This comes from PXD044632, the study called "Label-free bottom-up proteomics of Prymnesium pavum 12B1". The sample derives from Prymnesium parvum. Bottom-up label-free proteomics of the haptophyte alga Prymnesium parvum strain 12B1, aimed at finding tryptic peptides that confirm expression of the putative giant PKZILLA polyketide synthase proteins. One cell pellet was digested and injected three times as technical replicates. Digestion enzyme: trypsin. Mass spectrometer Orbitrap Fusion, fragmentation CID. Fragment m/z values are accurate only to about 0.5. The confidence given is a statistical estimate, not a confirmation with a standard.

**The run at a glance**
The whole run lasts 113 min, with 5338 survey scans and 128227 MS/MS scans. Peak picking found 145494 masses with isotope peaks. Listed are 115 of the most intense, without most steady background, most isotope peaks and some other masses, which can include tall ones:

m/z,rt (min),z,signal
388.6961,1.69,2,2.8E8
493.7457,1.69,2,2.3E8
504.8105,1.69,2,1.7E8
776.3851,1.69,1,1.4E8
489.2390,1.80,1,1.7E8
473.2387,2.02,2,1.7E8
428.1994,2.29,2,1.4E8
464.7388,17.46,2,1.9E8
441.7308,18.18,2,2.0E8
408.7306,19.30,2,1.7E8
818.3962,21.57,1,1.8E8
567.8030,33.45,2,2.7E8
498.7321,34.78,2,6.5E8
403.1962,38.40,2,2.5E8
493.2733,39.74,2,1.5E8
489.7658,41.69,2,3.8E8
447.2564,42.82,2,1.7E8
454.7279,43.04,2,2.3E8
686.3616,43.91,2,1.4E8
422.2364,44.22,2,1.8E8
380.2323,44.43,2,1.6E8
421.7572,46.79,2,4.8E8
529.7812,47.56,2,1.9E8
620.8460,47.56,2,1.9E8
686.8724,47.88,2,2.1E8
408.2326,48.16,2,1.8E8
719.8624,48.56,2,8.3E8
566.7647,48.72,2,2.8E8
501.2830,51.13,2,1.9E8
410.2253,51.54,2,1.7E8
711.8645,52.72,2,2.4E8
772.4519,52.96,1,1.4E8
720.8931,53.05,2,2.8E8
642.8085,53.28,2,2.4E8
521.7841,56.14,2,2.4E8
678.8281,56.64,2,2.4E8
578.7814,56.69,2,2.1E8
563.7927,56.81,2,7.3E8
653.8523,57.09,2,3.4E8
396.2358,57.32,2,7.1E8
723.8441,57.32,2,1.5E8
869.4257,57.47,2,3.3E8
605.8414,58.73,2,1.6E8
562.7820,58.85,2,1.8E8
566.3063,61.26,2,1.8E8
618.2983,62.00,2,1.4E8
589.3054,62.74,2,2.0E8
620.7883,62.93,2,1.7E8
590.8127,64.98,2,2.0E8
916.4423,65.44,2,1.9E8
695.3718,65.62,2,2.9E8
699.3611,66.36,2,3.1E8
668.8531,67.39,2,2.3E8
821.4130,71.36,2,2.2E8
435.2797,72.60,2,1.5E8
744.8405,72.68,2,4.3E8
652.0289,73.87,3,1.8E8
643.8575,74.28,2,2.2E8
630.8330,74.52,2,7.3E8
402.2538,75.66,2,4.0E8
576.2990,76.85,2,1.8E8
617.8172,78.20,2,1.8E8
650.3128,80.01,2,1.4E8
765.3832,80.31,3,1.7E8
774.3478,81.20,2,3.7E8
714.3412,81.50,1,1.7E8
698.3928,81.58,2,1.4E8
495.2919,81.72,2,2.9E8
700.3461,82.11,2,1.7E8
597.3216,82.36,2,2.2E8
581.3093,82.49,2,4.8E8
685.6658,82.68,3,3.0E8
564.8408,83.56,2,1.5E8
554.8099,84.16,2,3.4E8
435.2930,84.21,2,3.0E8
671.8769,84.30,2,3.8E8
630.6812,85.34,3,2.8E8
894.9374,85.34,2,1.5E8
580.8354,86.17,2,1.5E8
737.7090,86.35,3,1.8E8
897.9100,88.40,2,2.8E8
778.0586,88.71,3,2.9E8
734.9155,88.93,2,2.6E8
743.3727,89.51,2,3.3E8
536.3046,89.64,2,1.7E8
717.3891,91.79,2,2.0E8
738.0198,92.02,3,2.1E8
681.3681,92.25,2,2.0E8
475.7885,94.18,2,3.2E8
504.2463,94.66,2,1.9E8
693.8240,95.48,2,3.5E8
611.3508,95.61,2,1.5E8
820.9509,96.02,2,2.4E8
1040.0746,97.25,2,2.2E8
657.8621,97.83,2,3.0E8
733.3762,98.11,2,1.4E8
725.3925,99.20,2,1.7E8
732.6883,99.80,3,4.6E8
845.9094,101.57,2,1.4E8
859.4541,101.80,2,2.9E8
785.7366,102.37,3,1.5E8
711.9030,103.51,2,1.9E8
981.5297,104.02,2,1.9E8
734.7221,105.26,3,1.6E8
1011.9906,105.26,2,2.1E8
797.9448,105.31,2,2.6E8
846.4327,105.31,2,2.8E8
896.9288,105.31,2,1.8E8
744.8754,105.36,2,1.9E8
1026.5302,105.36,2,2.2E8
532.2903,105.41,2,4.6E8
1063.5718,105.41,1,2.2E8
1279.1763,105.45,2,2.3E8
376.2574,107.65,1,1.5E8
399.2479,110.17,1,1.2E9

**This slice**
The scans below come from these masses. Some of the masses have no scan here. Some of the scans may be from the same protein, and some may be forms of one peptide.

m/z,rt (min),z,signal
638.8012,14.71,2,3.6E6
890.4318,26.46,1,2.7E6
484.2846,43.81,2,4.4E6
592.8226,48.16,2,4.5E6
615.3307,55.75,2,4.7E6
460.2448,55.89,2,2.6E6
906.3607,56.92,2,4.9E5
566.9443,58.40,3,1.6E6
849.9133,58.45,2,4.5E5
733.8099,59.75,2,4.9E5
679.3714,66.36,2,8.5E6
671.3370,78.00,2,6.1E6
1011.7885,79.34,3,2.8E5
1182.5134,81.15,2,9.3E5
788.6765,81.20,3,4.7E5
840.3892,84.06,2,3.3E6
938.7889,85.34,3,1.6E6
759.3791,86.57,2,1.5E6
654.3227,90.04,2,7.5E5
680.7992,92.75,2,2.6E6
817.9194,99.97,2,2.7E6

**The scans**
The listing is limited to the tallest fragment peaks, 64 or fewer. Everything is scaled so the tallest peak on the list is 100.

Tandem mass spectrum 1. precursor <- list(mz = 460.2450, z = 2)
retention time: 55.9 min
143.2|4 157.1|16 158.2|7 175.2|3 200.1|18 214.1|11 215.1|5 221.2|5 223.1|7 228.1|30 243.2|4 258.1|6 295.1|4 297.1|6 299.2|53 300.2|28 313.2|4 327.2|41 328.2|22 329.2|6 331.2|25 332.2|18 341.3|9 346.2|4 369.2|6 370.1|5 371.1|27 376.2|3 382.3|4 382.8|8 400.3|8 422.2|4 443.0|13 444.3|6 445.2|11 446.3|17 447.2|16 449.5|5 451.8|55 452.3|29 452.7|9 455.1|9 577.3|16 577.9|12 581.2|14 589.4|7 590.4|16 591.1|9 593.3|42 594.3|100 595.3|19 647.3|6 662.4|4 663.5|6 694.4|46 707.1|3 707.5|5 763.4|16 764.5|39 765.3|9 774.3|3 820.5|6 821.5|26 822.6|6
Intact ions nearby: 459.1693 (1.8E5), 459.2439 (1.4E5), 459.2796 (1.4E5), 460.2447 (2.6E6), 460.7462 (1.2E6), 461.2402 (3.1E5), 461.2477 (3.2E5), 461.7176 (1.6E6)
Candidate sequences:
1. VGGIFDPSK [near certain]
Assigned peaks:
mz,ion
157.1,b2
214.1,b3
313.2,y3-18
327.2,b4
331.2,y3
382.3,y7^2+
446.3,y4
589.4,b6
593.3,y5
763.4,y7
820.5,y8

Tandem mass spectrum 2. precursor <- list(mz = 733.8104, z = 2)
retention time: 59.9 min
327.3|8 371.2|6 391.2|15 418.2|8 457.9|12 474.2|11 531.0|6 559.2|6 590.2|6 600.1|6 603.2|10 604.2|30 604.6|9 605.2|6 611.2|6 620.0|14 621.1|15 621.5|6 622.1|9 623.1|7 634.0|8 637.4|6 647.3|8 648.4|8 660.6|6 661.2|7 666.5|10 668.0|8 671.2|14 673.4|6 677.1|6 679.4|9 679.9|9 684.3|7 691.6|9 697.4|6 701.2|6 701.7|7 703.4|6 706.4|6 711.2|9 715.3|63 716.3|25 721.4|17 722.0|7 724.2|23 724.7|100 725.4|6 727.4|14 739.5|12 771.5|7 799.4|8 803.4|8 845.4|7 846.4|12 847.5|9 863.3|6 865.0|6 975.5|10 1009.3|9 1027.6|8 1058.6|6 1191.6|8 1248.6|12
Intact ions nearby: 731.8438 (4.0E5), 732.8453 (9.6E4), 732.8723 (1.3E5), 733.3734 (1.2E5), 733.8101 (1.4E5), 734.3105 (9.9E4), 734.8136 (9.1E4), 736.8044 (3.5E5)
Candidate sequences:
1. M(+15.99)AGDTEIEWNER [near certain]
Assigned peaks:
mz,ion
391.2,b4
418.2,y3
474.2,b5-18
603.2,b6-18
604.2,y4
621.1,b6
706.4,a7
715.3,y5-18
724.7,p-18^2+
845.4,b8-18
846.4,y6
863.3,b8
975.5,y7
1058.6,y8-18
1191.6,y9
1248.6,y10

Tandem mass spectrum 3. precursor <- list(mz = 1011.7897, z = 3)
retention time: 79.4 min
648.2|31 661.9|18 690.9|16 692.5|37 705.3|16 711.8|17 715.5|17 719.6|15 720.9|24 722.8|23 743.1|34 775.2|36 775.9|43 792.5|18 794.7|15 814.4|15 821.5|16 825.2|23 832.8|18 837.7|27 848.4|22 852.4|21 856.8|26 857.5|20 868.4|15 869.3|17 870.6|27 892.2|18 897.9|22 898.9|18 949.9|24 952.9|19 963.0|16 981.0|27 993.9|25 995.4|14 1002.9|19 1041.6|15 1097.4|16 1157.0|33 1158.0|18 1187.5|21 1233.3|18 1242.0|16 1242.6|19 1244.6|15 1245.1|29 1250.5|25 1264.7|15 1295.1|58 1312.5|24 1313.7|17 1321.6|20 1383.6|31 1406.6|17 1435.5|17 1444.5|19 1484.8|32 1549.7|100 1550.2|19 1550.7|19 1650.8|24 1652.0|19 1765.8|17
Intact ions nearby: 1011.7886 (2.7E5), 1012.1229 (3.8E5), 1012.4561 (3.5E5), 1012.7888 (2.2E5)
Candidate sequences:
1. IESDPKEAENQAATPMADDDSVC(+57.02)ADIIK [very likely]
Assigned peaks:
mz,ion
692.5,b13^2+
719.6,y6
743.1,b14^2+
775.2,y14^2+
852.4,b8-18 or y16-18^2+
856.8,b16^2+
870.6,b8
949.9,b18^2+
1250.5,y11
1264.7,b24-18^2+
1295.1,y24^2+
1312.5,b12
1321.6,y12
1383.6,b13
1444.5,b27^2+
1484.8,b14
1549.7,y14
1650.8,y15
1652.0,y15 M+1
1765.8,b17-18

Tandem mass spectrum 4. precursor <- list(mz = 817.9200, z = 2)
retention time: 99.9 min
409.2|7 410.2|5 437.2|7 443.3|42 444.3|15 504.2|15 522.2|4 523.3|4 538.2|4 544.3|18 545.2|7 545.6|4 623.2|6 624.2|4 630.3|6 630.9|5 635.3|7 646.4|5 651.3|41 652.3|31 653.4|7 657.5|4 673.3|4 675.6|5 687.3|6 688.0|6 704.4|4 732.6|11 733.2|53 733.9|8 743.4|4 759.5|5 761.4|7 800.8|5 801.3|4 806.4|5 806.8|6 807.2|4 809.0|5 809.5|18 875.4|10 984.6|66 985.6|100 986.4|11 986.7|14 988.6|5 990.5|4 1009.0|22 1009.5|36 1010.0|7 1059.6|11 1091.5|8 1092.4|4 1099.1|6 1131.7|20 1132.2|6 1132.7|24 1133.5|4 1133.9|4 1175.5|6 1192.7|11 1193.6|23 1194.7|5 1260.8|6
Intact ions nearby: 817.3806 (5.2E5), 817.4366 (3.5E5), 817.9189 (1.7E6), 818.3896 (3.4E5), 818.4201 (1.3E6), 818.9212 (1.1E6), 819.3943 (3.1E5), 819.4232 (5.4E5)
Candidate sequences:
1. FDIQFPETLTPAQK [near certain]
Assigned peaks:
mz,ion
443.3,y4
504.2,b4
544.3,y5
545.2,y5 M+1
623.2,a5
630.3,y11^2+
651.3,b5
657.5,y6
809.0,p-18^2+
984.6,y9
1091.5,b9
1092.4,b9 M+1
1131.7,y10
1175.5,b10-17
1192.7,b10

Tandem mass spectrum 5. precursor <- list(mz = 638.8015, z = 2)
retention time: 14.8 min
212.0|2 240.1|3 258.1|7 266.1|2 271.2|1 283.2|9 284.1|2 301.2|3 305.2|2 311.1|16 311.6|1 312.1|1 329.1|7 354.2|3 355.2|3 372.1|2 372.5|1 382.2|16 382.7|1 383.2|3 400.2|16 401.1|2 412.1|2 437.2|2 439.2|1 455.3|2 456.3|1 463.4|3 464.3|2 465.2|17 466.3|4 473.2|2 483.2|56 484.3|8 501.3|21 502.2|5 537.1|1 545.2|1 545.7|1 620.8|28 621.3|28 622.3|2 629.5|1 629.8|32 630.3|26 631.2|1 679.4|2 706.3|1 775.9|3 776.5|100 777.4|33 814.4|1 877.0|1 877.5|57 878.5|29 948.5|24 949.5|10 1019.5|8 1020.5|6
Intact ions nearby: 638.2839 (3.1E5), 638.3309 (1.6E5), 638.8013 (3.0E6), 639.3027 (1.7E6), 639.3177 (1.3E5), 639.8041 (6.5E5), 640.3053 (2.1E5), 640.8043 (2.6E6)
Candidate sequences:
1. EGAAATPSESASAK [near certain]
Assigned peaks:
mz,ion
240.1,b3-18
258.1,b3
301.2,a4
305.2,y3
311.1,b4-18
329.1,b4
372.1,a5
382.2,b5-18
400.2,b5
401.1,b5 M+1
463.4,y5
483.2,b6-18
484.3,b6-18 M+1
501.3,b6
502.2,b6 M+1
629.8,p-18^2+
776.5,y8
777.4,y8 M+1
814.4,b9
877.5,y9
878.5,y9 M+1
948.5,y10
949.5,y10 M+1
1019.5,y11
1020.5,y11 M+1

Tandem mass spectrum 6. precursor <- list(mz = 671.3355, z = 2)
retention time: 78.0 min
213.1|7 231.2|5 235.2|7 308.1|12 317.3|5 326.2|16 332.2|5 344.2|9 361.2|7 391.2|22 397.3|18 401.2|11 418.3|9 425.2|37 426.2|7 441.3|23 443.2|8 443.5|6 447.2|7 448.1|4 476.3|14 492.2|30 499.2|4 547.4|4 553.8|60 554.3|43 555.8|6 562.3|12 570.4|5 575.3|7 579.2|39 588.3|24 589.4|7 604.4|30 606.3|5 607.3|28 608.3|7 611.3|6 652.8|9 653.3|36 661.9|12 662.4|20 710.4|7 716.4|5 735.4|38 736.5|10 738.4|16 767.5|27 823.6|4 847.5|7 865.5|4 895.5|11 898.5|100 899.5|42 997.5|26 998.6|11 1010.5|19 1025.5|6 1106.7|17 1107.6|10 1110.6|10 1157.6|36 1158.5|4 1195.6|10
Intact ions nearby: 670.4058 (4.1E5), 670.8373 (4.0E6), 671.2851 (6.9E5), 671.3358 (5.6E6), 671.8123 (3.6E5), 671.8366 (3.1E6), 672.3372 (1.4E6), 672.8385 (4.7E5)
Candidate sequences:
1. AIFDQYGETGLK [near certain]
Assigned peaks:
mz,ion
317.3,y3
332.2,b3
401.2,y4-17
418.3,y4
447.2,b4
570.4,y10-18^2+
575.3,b5
579.2,y10^2+
604.4,y6
662.4,p-18^2+
710.4,a6
738.4,b6
767.5,y7
895.5,y8
997.5,a9
1010.5,y9
1025.5,b9
1157.6,y10
1158.5,y10 M+1
1195.6,b11

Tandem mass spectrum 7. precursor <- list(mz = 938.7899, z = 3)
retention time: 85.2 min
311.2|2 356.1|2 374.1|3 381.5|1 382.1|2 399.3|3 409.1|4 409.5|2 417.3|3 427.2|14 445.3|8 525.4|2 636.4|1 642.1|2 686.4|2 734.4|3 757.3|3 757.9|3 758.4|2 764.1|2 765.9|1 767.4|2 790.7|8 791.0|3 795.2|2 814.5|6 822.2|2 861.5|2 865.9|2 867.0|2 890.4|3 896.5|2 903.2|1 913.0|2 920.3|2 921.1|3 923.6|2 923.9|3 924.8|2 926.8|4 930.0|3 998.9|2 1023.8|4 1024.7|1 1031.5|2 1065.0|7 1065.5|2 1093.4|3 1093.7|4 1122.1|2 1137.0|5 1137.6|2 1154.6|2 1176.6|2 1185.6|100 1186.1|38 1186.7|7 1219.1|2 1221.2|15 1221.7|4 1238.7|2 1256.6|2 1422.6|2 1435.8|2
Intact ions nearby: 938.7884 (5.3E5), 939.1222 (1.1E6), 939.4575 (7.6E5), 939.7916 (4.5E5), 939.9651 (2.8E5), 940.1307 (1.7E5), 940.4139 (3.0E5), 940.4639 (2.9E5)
Candidate sequences:
1. GASSAAPSGPADSETNAVVVRPPSFWEK [very likely]
Assigned peaks:
mz,ion
356.1,b5-18
374.1,b5
417.3,a6
427.2,b6-18
445.3,b6
790.7,y22^3+
1065.0,y19^2+
1093.7,y20^2+
1185.6,b14 or y22^2+
1221.2,y23^2+
1256.6,y24^2+

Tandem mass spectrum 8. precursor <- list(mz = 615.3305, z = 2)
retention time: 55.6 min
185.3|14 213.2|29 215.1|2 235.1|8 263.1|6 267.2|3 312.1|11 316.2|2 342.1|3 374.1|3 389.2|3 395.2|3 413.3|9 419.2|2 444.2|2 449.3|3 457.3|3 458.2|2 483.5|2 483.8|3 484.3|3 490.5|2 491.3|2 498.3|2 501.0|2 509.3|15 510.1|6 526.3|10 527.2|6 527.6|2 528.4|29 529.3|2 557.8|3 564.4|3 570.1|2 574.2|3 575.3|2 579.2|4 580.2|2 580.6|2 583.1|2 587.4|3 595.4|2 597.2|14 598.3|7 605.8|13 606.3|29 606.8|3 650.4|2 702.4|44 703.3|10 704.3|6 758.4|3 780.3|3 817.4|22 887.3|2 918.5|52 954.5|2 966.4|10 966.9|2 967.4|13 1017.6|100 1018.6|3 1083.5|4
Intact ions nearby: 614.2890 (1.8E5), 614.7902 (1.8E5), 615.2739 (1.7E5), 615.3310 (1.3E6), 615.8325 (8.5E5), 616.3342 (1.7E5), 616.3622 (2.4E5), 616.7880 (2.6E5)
Candidate sequences:
1. IVVTDPDTIEK [near certain]
Assigned peaks:
mz,ion
185.3,a2
213.2,b2
312.1,b3
389.2,y3
413.3,b4
509.3,y9^2+
528.4,b5
529.3,b5 M+1
606.3,p-18^2+
702.4,y6
703.3,y6 M+1
817.4,y7
918.5,y8
954.5,b9
1017.6,y9
1018.6,y9 M+1
1083.5,b10

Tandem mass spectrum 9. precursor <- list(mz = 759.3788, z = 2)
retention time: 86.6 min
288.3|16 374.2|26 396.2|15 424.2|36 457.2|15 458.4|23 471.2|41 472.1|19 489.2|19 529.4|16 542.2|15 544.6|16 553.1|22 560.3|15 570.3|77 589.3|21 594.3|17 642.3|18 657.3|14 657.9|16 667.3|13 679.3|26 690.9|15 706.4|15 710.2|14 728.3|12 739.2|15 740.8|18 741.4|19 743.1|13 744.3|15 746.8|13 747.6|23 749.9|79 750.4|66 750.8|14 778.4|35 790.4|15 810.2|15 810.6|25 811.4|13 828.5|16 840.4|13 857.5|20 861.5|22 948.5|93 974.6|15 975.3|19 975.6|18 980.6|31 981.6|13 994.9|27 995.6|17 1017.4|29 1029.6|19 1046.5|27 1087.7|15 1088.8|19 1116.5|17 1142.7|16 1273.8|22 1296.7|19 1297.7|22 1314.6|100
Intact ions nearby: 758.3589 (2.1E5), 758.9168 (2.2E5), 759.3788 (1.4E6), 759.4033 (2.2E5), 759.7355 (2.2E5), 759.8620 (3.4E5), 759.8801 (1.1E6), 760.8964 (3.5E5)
Candidate sequences:
1. DINNLSAETWAVKG [near certain]
Assigned peaks:
mz,ion
374.2,y4
457.2,b4
560.3,y5
570.3,b5
657.3,b6
728.3,b7
749.9,p-18^2+
790.4,y7
840.4,b8-17
857.5,b8
861.5,y8
948.5,y9
1116.5,a10
1296.7,b12-18
1314.6,b12

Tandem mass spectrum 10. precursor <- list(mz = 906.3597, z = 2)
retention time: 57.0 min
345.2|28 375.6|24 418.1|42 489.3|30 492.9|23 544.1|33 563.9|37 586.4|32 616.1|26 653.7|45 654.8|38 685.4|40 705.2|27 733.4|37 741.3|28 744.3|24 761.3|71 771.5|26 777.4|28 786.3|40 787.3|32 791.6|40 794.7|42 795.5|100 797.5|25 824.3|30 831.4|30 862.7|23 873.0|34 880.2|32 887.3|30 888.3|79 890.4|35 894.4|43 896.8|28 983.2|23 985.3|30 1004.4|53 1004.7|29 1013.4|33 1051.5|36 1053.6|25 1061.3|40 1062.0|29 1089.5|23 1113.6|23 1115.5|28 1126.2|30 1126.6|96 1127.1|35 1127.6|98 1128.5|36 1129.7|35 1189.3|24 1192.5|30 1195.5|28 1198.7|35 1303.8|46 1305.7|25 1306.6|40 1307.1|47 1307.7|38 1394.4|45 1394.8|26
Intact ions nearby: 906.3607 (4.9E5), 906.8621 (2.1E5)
Candidate sequences:
1. DGSSADSMGNEGGSAAGWR [near certain]
Assigned peaks:
mz,ion
418.1,y3 or b5
489.3,y4
733.4,y15^2+
744.3,y8-17
761.3,y8
890.4,y9
1004.4,y10
1061.3,y11
1192.5,y12
1394.4,y14 or b16

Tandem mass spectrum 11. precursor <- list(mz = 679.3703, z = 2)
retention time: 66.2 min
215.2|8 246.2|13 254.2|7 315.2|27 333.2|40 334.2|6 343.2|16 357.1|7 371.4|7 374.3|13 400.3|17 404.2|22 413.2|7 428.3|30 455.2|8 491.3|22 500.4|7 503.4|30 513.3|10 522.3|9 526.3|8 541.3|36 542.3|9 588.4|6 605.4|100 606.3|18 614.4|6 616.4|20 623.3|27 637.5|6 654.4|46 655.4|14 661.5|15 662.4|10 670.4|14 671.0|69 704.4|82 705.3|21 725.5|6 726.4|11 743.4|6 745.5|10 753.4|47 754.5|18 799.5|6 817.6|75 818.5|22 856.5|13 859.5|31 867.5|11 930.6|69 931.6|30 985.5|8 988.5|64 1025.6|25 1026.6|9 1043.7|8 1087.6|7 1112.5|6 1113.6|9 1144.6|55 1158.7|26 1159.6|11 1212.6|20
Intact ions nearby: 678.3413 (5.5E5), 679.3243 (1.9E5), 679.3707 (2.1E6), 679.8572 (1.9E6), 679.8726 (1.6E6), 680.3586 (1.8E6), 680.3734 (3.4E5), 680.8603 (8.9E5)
Candidate sequences:
1. AQDILLVNSASAR [near certain]
Assigned peaks:
mz,ion
246.2,y2
315.2,b3
333.2,y3
400.3,a4 or y8-18^2+
404.2,y4
428.3,b4
491.3,y5
513.3,a5 or y10-18^2+
522.3,y10^2+
541.3,b5
542.3,b5 M+1
588.4,y6-17
605.4,y6
606.3,y6 M+1
637.5,b6-17
654.4,b6
655.4,b6 M+1
670.4,p-18^2+
704.4,y7
705.3,y7 M+1
725.5,a7
753.4,b7
754.5,b7 M+1
799.5,y8-18
817.6,y8
818.5,y8 M+1
867.5,b8
930.6,y9
931.6,y9 M+1
1025.6,b10
1043.7,y10
1112.5,b11
1158.7,y11
1159.6,y11 M+1

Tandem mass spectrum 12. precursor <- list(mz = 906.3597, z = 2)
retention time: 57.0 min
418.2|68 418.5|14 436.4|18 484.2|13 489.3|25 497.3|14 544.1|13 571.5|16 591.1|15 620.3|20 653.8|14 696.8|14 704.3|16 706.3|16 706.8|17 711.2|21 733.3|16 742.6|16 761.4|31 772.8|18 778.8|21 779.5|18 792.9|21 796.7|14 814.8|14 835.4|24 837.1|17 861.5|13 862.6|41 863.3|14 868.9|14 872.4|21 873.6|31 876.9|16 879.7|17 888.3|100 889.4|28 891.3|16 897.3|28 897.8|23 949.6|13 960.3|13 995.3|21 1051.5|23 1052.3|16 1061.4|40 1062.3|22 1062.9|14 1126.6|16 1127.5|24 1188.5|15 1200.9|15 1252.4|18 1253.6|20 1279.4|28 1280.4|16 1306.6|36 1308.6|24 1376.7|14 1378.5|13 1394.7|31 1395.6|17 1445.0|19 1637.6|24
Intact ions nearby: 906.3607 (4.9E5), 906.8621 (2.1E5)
The same precursor as scan 10 and at about the same time. The peaks in common include scan 10's y4, y8 and y11.
Candidate sequences:
1. DGSSADSMGNEGGSAAGWR [near certain]
Assigned peaks:
mz,ion
418.2,b5 or y3
489.3,y4
620.3,b7
704.3,y7
733.3,b8-18
761.4,y8
872.4,y9-18
897.3,p-18^2+
1051.5,b11
1052.3,b11 M+1
1061.4,y11
1062.3,y11 M+1
1252.4,b14
1279.4,y13
1280.4,y13 M+1
1376.7,y14-18 or b16-18
1394.7,y14
1395.6,y14 M+1
1637.6,b18

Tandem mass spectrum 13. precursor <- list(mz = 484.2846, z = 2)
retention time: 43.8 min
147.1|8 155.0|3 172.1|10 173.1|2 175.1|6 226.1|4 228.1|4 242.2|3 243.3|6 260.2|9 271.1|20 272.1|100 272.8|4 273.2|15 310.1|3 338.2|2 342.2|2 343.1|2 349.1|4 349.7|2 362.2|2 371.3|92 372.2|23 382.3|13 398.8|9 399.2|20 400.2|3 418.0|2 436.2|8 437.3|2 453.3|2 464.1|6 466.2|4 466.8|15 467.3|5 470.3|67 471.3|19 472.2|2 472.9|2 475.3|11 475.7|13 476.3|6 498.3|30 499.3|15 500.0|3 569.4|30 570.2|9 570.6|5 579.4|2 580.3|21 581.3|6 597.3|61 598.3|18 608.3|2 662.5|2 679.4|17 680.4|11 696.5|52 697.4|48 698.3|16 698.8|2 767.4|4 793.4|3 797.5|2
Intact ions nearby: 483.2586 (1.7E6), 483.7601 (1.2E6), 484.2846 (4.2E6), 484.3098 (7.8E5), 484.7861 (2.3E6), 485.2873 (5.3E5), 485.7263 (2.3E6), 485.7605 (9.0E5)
Candidate sequences:
1. GNVQVVVPR [near certain]
Assigned peaks:
mz,ion
155.0,b2-17
172.1,b2
175.1,y1
243.3,a3
271.1,b3
272.1,y2
371.3,y3
372.2,y3 M+1
382.3,b4-17
398.8,y7^2+
399.2,b4
400.2,b4 M+1
453.3,y4-17
470.3,y4
471.3,y4 M+1
475.3,p-18^2+
498.3,b5
569.4,y5
570.2,y5 M+1
579.4,b6-18
580.3,b6-17
581.3,b6-17 M+1
597.3,b6
598.3,b6 M+1
679.4,b7-17
696.5,b7
697.4,y6
698.3,y6 M+1
793.4,b8

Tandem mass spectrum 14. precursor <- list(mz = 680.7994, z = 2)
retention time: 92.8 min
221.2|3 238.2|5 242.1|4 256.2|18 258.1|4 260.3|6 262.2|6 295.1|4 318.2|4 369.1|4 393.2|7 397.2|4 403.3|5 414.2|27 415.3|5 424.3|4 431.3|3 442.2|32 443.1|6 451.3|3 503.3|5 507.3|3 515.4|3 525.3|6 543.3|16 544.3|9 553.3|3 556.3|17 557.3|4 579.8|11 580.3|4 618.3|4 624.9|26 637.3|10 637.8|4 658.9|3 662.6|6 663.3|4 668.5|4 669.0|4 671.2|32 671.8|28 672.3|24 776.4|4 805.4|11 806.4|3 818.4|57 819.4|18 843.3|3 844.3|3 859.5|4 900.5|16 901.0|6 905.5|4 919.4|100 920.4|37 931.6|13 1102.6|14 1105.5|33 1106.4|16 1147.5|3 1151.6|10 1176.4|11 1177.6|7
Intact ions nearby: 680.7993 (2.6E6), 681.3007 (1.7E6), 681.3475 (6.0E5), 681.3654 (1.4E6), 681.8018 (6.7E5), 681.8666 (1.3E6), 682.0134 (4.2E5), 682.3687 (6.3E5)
Candidate sequences:
1. SPAWTFDYMSR [near certain]
Assigned peaks:
mz,ion
238.2,b3-18
256.2,b3
262.2,y2
393.2,y3
414.2,a4
424.3,b4-18
442.2,b4
443.1,b4 M+1
525.3,b5-18
543.3,b5
553.3,y8^2+
556.3,y4
557.3,y4 M+1
579.8,y9-18^2+
637.3,y10^2+
671.8,p-18^2+
805.4,b7
806.4,b7 M+1
818.4,y6
819.4,y6 M+1
919.4,y7
920.4,y7 M+1
1105.5,y8
1106.4,y8 M+1
1176.4,y9
1177.6,y9 M+1

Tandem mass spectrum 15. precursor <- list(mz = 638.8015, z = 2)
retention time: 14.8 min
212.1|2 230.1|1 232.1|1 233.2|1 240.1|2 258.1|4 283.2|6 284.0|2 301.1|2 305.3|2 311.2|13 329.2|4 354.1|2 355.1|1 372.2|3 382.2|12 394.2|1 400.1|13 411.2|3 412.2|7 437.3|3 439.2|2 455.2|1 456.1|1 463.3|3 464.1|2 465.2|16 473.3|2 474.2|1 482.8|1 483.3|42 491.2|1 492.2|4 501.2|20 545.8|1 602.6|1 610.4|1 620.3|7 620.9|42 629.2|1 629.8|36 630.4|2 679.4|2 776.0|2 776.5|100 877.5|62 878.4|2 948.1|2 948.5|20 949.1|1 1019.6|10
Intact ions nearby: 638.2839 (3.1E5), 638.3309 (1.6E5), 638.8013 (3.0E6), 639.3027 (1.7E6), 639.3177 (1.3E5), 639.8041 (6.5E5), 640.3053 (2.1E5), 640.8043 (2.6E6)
The same precursor as scan 5 and at about the same time. The peaks in common include that scan's b5, b6, y3, y5, y8, y9, y10 and y11.
Candidate sequences:
1. EGAAATPSESASAK [near certain]
Assigned peaks:
mz,ion
258.1,b3
305.3,y3
311.2,b4-18
329.2,b4
372.2,a5
382.2,b5-18
400.1,b5
439.2,y9^2+
463.3,y5
483.3,b6-18
501.2,b6
629.8,p-18^2+
679.4,y7
776.5,y8
877.5,y9
878.4,y9 M+1
948.5,y10
1019.6,y11

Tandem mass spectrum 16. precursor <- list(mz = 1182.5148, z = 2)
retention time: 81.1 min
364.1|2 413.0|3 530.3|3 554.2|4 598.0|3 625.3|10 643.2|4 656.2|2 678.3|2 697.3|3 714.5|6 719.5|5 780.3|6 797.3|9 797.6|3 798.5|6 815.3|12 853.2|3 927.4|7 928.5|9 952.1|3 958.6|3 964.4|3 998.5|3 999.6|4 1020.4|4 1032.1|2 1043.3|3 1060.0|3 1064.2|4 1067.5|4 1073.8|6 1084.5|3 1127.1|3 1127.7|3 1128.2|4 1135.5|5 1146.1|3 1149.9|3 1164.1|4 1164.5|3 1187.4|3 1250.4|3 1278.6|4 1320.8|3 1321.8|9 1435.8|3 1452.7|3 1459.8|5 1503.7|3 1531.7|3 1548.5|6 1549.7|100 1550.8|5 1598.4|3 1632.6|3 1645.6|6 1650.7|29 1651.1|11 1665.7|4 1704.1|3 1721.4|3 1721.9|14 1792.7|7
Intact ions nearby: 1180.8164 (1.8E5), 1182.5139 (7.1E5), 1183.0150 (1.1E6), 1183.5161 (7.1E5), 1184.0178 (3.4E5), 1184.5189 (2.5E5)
Relative to scan 3, the neutral mass is about 669.33 Da lighter. Shared peaks include scan 3's y6, y12, y14 and y15. Shifted by that mass: scan 3's b12 to 643.2 (b6 here), b13 to 714.5 (b7 here), b14 to 815.3 (b8 here).
Candidate sequences:
1. EAENQAATPMADDDSVC(+57.02)ADIIK [near certain]
Assigned peaks:
mz,ion
554.2,b5-18
625.3,b6-18
643.2,b6
697.3,b7-17
714.5,b7
719.5,y6
797.3,b8-18
815.3,b8
1020.4,y9
1135.5,y10
1321.8,y12
1435.8,y13-17
1452.7,y13
1459.8,b14
1531.7,y14-18
1549.7,y14
1550.8,y14 M+1
1645.6,b16
1650.7,y15
1721.9,y16
1792.7,y17

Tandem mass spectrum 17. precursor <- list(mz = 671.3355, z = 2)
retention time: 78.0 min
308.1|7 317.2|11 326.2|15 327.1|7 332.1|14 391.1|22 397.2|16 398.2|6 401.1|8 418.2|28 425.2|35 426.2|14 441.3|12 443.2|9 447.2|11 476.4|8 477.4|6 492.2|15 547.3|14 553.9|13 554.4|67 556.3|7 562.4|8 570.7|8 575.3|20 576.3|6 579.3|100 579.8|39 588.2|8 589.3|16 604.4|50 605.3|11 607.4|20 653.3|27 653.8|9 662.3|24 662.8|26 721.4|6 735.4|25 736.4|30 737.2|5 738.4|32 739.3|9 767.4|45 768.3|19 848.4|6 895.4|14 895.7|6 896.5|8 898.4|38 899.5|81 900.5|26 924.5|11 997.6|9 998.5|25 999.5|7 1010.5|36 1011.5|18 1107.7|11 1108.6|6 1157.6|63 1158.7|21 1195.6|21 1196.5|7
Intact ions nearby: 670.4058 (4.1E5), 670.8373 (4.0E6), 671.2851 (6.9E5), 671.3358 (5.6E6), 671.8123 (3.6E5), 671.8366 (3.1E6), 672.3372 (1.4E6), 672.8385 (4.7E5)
Same precursor as scan 6 and at about the same time. Shared peaks include that scan's y3, y4, y6, y7, y8, y9, y10 and y10^2+.
Candidate sequences:
1. AIFDQYGETGLK [near certain]
Assigned peaks:
mz,ion
317.2,y3
332.1,b3
418.2,y4
447.2,b4
547.3,y5
575.3,b5
576.3,b5 M+1
579.3,y10^2+
604.4,y6
605.3,y6 M+1
662.3,p-18^2+
721.4,b6-17
738.4,b6
739.3,b6 M+1
767.4,y7
768.3,y7 M+1
895.4,y8
924.5,b8
1010.5,y9
1011.5,y9 M+1
1157.6,y10
1158.7,y10 M+1
1195.6,b11
1196.5,b11 M+1

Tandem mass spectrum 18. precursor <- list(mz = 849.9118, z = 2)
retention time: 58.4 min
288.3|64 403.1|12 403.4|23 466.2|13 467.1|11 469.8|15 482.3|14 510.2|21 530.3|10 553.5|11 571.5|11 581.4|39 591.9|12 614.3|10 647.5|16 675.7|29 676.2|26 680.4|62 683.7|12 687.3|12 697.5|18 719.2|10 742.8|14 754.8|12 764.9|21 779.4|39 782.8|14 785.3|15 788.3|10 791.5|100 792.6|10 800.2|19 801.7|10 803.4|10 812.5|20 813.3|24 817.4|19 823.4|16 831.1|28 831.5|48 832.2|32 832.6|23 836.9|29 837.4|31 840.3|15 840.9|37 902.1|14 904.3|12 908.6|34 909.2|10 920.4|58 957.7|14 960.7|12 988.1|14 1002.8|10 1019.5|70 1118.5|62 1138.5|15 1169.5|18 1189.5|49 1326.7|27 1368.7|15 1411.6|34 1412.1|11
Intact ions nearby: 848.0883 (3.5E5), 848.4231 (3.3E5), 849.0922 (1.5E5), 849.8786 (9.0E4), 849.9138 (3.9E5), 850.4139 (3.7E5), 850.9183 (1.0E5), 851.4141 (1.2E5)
Candidate sequences:
1. SALTHAVVEGSEDDIR [near certain]
Assigned peaks:
mz,ion
288.3,y2
403.4,y3
482.3,a5
510.2,b5
553.5,a6
581.4,b6
647.5,y5
680.4,b7
779.4,b8
791.5,y7
792.6,y7 M+1
840.9,p-18^2+
908.6,b9
920.4,y8
1019.5,y9
1118.5,y10
1189.5,y11
1326.7,y12
1411.6,b14

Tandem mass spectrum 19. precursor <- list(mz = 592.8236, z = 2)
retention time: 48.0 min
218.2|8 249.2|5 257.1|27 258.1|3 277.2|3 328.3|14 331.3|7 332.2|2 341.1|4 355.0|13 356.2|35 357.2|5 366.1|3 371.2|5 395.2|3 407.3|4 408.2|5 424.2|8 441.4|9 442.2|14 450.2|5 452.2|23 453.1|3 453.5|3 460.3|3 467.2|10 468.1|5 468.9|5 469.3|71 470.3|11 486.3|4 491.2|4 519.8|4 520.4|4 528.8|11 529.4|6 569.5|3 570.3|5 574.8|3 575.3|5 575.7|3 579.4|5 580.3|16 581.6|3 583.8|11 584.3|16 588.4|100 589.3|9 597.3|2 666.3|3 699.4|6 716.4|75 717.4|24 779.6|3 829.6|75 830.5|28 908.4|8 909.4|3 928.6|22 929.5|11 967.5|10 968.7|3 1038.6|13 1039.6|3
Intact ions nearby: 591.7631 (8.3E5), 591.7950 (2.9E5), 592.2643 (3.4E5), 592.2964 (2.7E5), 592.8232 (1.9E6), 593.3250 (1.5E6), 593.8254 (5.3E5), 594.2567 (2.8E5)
Candidate sequences:
1. AGQVLQPC(+57.02)LAK [near certain]
Assigned peaks:
mz,ion
218.2,y2
257.1,b3
328.3,a4
331.3,y3
356.2,b4
357.2,b4 M+1
452.2,b5-17
453.1,b5-17 M+1
469.3,b5
470.3,b5 M+1
491.2,y4
528.8,y9^2+
570.3,y5-18
579.4,b6-18
580.3,b6-17
583.8,p-18^2+
588.4,y5
589.3,y5 M+1
597.3,b6
699.4,y6-17
716.4,y6
717.4,y6 M+1
829.6,y7
830.5,y7 M+1
928.6,y8
929.5,y8 M+1
967.5,b9
968.7,b9 M+1
1038.6,b10

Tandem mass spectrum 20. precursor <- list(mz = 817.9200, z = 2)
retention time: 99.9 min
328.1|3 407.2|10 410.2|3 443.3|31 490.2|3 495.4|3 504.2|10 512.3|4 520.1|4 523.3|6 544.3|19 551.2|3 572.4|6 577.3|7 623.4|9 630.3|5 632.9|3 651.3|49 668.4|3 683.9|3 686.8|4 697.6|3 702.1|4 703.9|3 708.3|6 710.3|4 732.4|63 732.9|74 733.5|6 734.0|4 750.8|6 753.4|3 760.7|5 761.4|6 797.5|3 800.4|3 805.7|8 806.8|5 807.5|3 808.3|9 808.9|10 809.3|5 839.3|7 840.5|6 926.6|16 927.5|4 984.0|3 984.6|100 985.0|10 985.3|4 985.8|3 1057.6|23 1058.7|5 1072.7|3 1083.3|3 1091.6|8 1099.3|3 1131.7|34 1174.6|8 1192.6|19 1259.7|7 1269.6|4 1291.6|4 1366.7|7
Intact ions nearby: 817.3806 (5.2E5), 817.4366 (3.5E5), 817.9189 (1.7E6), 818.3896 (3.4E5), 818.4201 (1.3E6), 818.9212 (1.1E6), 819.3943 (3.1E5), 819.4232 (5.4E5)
The same precursor as scan 4 and at about the same time. Recurring here: that scan's b4, b5, b9, b10, y4, y5, y9 and y10.
Candidate sequences:
1. FDIQFPETLTPAQK [very likely]
Assigned peaks:
mz,ion
443.3,y4
504.2,b4
544.3,y5
623.4,a5
651.3,b5
808.9,p-18^2+
984.6,y9
1091.6,b9
1131.7,y10
1174.6,b10-18
1192.6,b10
1259.7,y11

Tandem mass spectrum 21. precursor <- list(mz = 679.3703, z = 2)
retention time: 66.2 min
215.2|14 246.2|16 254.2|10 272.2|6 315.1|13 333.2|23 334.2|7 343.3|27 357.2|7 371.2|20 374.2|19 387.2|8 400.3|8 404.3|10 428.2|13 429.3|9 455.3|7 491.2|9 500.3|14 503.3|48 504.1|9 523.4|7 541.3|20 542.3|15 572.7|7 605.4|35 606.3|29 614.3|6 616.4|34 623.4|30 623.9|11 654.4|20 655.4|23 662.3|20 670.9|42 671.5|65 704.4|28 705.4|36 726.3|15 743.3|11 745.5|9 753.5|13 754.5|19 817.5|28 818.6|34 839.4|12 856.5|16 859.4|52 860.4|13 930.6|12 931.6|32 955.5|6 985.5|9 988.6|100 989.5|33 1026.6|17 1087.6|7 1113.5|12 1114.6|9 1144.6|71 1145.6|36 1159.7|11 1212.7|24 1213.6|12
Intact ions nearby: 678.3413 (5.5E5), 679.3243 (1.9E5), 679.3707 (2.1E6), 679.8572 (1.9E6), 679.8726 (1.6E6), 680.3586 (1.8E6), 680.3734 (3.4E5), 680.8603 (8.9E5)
Same precursor as scan 11 and at about the same time. Shared peaks include that scan's y2, y3, y4, y5, y6, y7, y8 and y9.
Candidate sequences:
1. AQDILLVNSASAR [near certain]
Assigned peaks:
mz,ion
246.2,y2
315.1,b3
333.2,y3
387.2,y4-17
400.3,a4
404.3,y4
428.2,b4
491.2,y5
523.4,b5-18
541.3,b5
605.4,y6
654.4,b6
670.9,p-18^2+
704.4,y7
753.5,b7
817.5,y8
930.6,y9
1026.6,y10-17

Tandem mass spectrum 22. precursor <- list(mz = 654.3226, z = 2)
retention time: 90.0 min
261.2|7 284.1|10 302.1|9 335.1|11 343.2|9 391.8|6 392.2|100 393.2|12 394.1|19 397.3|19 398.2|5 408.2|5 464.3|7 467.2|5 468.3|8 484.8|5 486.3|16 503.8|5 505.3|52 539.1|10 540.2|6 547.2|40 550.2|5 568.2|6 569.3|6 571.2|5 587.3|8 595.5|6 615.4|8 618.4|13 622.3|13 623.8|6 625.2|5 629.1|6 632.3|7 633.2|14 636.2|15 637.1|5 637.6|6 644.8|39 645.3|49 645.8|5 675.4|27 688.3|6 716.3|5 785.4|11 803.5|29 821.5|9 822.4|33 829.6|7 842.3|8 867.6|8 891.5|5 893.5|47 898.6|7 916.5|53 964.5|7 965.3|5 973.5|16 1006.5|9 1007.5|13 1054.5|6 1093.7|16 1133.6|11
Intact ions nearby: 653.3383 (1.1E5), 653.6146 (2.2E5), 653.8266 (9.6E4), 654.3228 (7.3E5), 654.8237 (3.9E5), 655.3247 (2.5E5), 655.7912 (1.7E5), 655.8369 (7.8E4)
Candidate sequences:
1. DVSLAM(+15.99)GLLGC(+57.02)R [near certain]
Assigned peaks:
mz,ion
284.1,b3-18
302.1,b3
335.1,y2
392.2,y3
393.2,y3 M+1
397.3,b4-18
468.3,b5-18
486.3,b5
503.8,y9^2+
505.3,y4
547.2,y10^2+
615.4,b6-18
618.4,y5
633.2,b6
645.3,p-18^2+
675.4,y6
785.4,b8-18
803.5,b8
822.4,y7
893.5,y8
898.6,b9-18
916.5,b9
973.5,b10
1006.5,y9
1093.7,y10
1133.6,b11

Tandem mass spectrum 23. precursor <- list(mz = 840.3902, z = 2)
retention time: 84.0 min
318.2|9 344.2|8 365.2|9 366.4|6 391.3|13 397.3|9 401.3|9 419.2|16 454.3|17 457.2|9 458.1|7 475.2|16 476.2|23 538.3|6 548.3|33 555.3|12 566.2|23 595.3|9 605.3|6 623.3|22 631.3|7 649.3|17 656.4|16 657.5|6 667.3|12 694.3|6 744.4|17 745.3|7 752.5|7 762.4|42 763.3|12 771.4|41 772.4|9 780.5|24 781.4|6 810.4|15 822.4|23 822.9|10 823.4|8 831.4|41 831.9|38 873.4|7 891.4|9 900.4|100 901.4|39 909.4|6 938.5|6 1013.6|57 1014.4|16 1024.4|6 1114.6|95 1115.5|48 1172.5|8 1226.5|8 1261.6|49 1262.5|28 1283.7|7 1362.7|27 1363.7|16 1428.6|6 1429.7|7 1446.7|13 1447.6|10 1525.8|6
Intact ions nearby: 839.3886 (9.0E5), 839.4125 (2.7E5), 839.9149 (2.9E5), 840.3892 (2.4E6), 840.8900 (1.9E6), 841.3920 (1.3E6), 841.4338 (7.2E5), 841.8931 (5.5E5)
Candidate sequences:
1. GPYTFTIEDTTGYSK [near certain]
Assigned peaks:
mz,ion
318.2,b3
391.3,a4
397.3,y3
401.3,b4-18
419.2,b4
454.3,y4
548.3,b5-18
555.3,y5
566.2,b5
631.3,y11^2+
649.3,b6-18
656.4,y6
657.5,y6 M+1
667.3,b6
752.5,a7
762.4,b7-18
763.3,b7-18 M+1
771.4,y7
772.4,y7 M+1
780.5,b7
781.4,b7 M+1
831.4,p-18^2+
891.4,b8-18
900.4,y8
901.4,y8 M+1
909.4,b8
1013.6,y9
1014.4,y9 M+1
1024.4,b9
1114.6,y10
1115.5,y10 M+1
1226.5,b11
1261.6,y11
1262.5,y11 M+1
1283.7,b12
1362.7,y12
1363.7,y12 M+1
1428.6,b13-18
1429.7,b13-17
1446.7,b13
1447.6,b13 M+1
1525.8,y13

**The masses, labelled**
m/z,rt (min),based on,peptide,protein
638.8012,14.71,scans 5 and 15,EGAAATPSESASAK,FMN hydroxy acid dehydrogenase domain-containing protein (A0AB34ILC0)
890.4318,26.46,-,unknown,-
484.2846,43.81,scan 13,GNVQVVVPR,E1 ubiquitin-activating enzyme (A0AB34IAK8)
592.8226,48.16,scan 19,AGQVLQPC(+57.02)LAK,FMN hydroxy acid dehydrogenase domain-containing protein (A0AB34ILC0)
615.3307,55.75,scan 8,IVVTDPDTIEK,E1 ubiquitin-activating enzyme (A0AB34IAK8)
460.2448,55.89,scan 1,VGGIFDPSK,FMN hydroxy acid dehydrogenase domain-containing protein (A0AB34ILC0)
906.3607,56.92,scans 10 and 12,DGSSADSMGNEGGSAAGWR,Dynamin-type G domain-containing protein (A0AB34JHU4)
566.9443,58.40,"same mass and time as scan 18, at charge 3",SALTHAVVEGSEDDIR,Tim44-like domain-containing protein (A0AB34IYE8)
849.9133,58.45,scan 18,SALTHAVVEGSEDDIR,Tim44-like domain-containing protein (A0AB34IYE8)
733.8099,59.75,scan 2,M(+15.99)AGDTEIEWNER,E1 ubiquitin-activating enzyme (A0AB34IAK8)
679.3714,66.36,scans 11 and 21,AQDILLVNSASAR,FMN hydroxy acid dehydrogenase domain-containing protein (A0AB34ILC0)
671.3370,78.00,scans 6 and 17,AIFDQYGETGLK,J domain-containing protein (A0AB34K804)
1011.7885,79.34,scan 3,IESDPKEAENQAATPMADDDSVC(+57.02)ADIIK,E1 ubiquitin-activating enzyme (A0AB34IAK8)
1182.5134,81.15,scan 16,EAENQAATPMADDDSVC(+57.02)ADIIK,E1 ubiquitin-activating enzyme (A0AB34IAK8)
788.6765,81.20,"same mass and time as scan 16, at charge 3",EAENQAATPMADDDSVC(+57.02)ADIIK,E1 ubiquitin-activating enzyme (A0AB34IAK8)
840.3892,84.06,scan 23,GPYTFTIEDTTGYSK,E1 ubiquitin-activating enzyme (A0AB34IAK8)
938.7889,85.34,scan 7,GASSAAPSGPADSETNAVVVRPPSFWEK,Tim44-like domain-containing protein (A0AB34IYE8)
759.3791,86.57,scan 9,DINNLSAETWAVKG,E1 ubiquitin-activating enzyme (A0AB34IAK8)
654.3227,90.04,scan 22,DVSLAM(+15.99)GLLGC(+57.02)R,FMN hydroxy acid dehydrogenase domain-containing protein (A0AB34ILC0)
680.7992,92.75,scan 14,SPAWTFDYMSR,FMN hydroxy acid dehydrogenase domain-containing protein (A0AB34ILC0)
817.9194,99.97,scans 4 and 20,FDIQFPETLTPAQK,J domain-containing protein (A0AB34K804)

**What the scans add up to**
- Scans 1, 5, 11, 14, 15, 19, 21 and 22: 6 peptides of FMN hydroxy acid dehydrogenase domain-containing protein (AB1Y20_012453, A0AB34ILC0). These scans cover residues 63-76, 321-331, 485-496, 505-517 and 519-538 of its 538 residues.
- Scans 2, 3, 8, 9, 13, 16 and 23: 7 peptides of E1 ubiquitin-activating enzyme (AB1Y20_016609, A0AB34IAK8). These scans cover residues 285-299, 384-395, 515-525, 618-626, 818-845 and 1071-1084 of its 1084 residues.
- Scans 4, 6, 17 and 20: 2 peptides of J domain-containing protein (AB1Y20_000910, A0AB34K804). These scans cover residues 66-77 and 297-310 of its 319 residues.
- Scans 7 and 18: 2 peptides of Tim44-like domain-containing protein (AB1Y20_004912, A0AB34IYE8). These scans cover residues 142-169 and 315-330 of its 364 residues.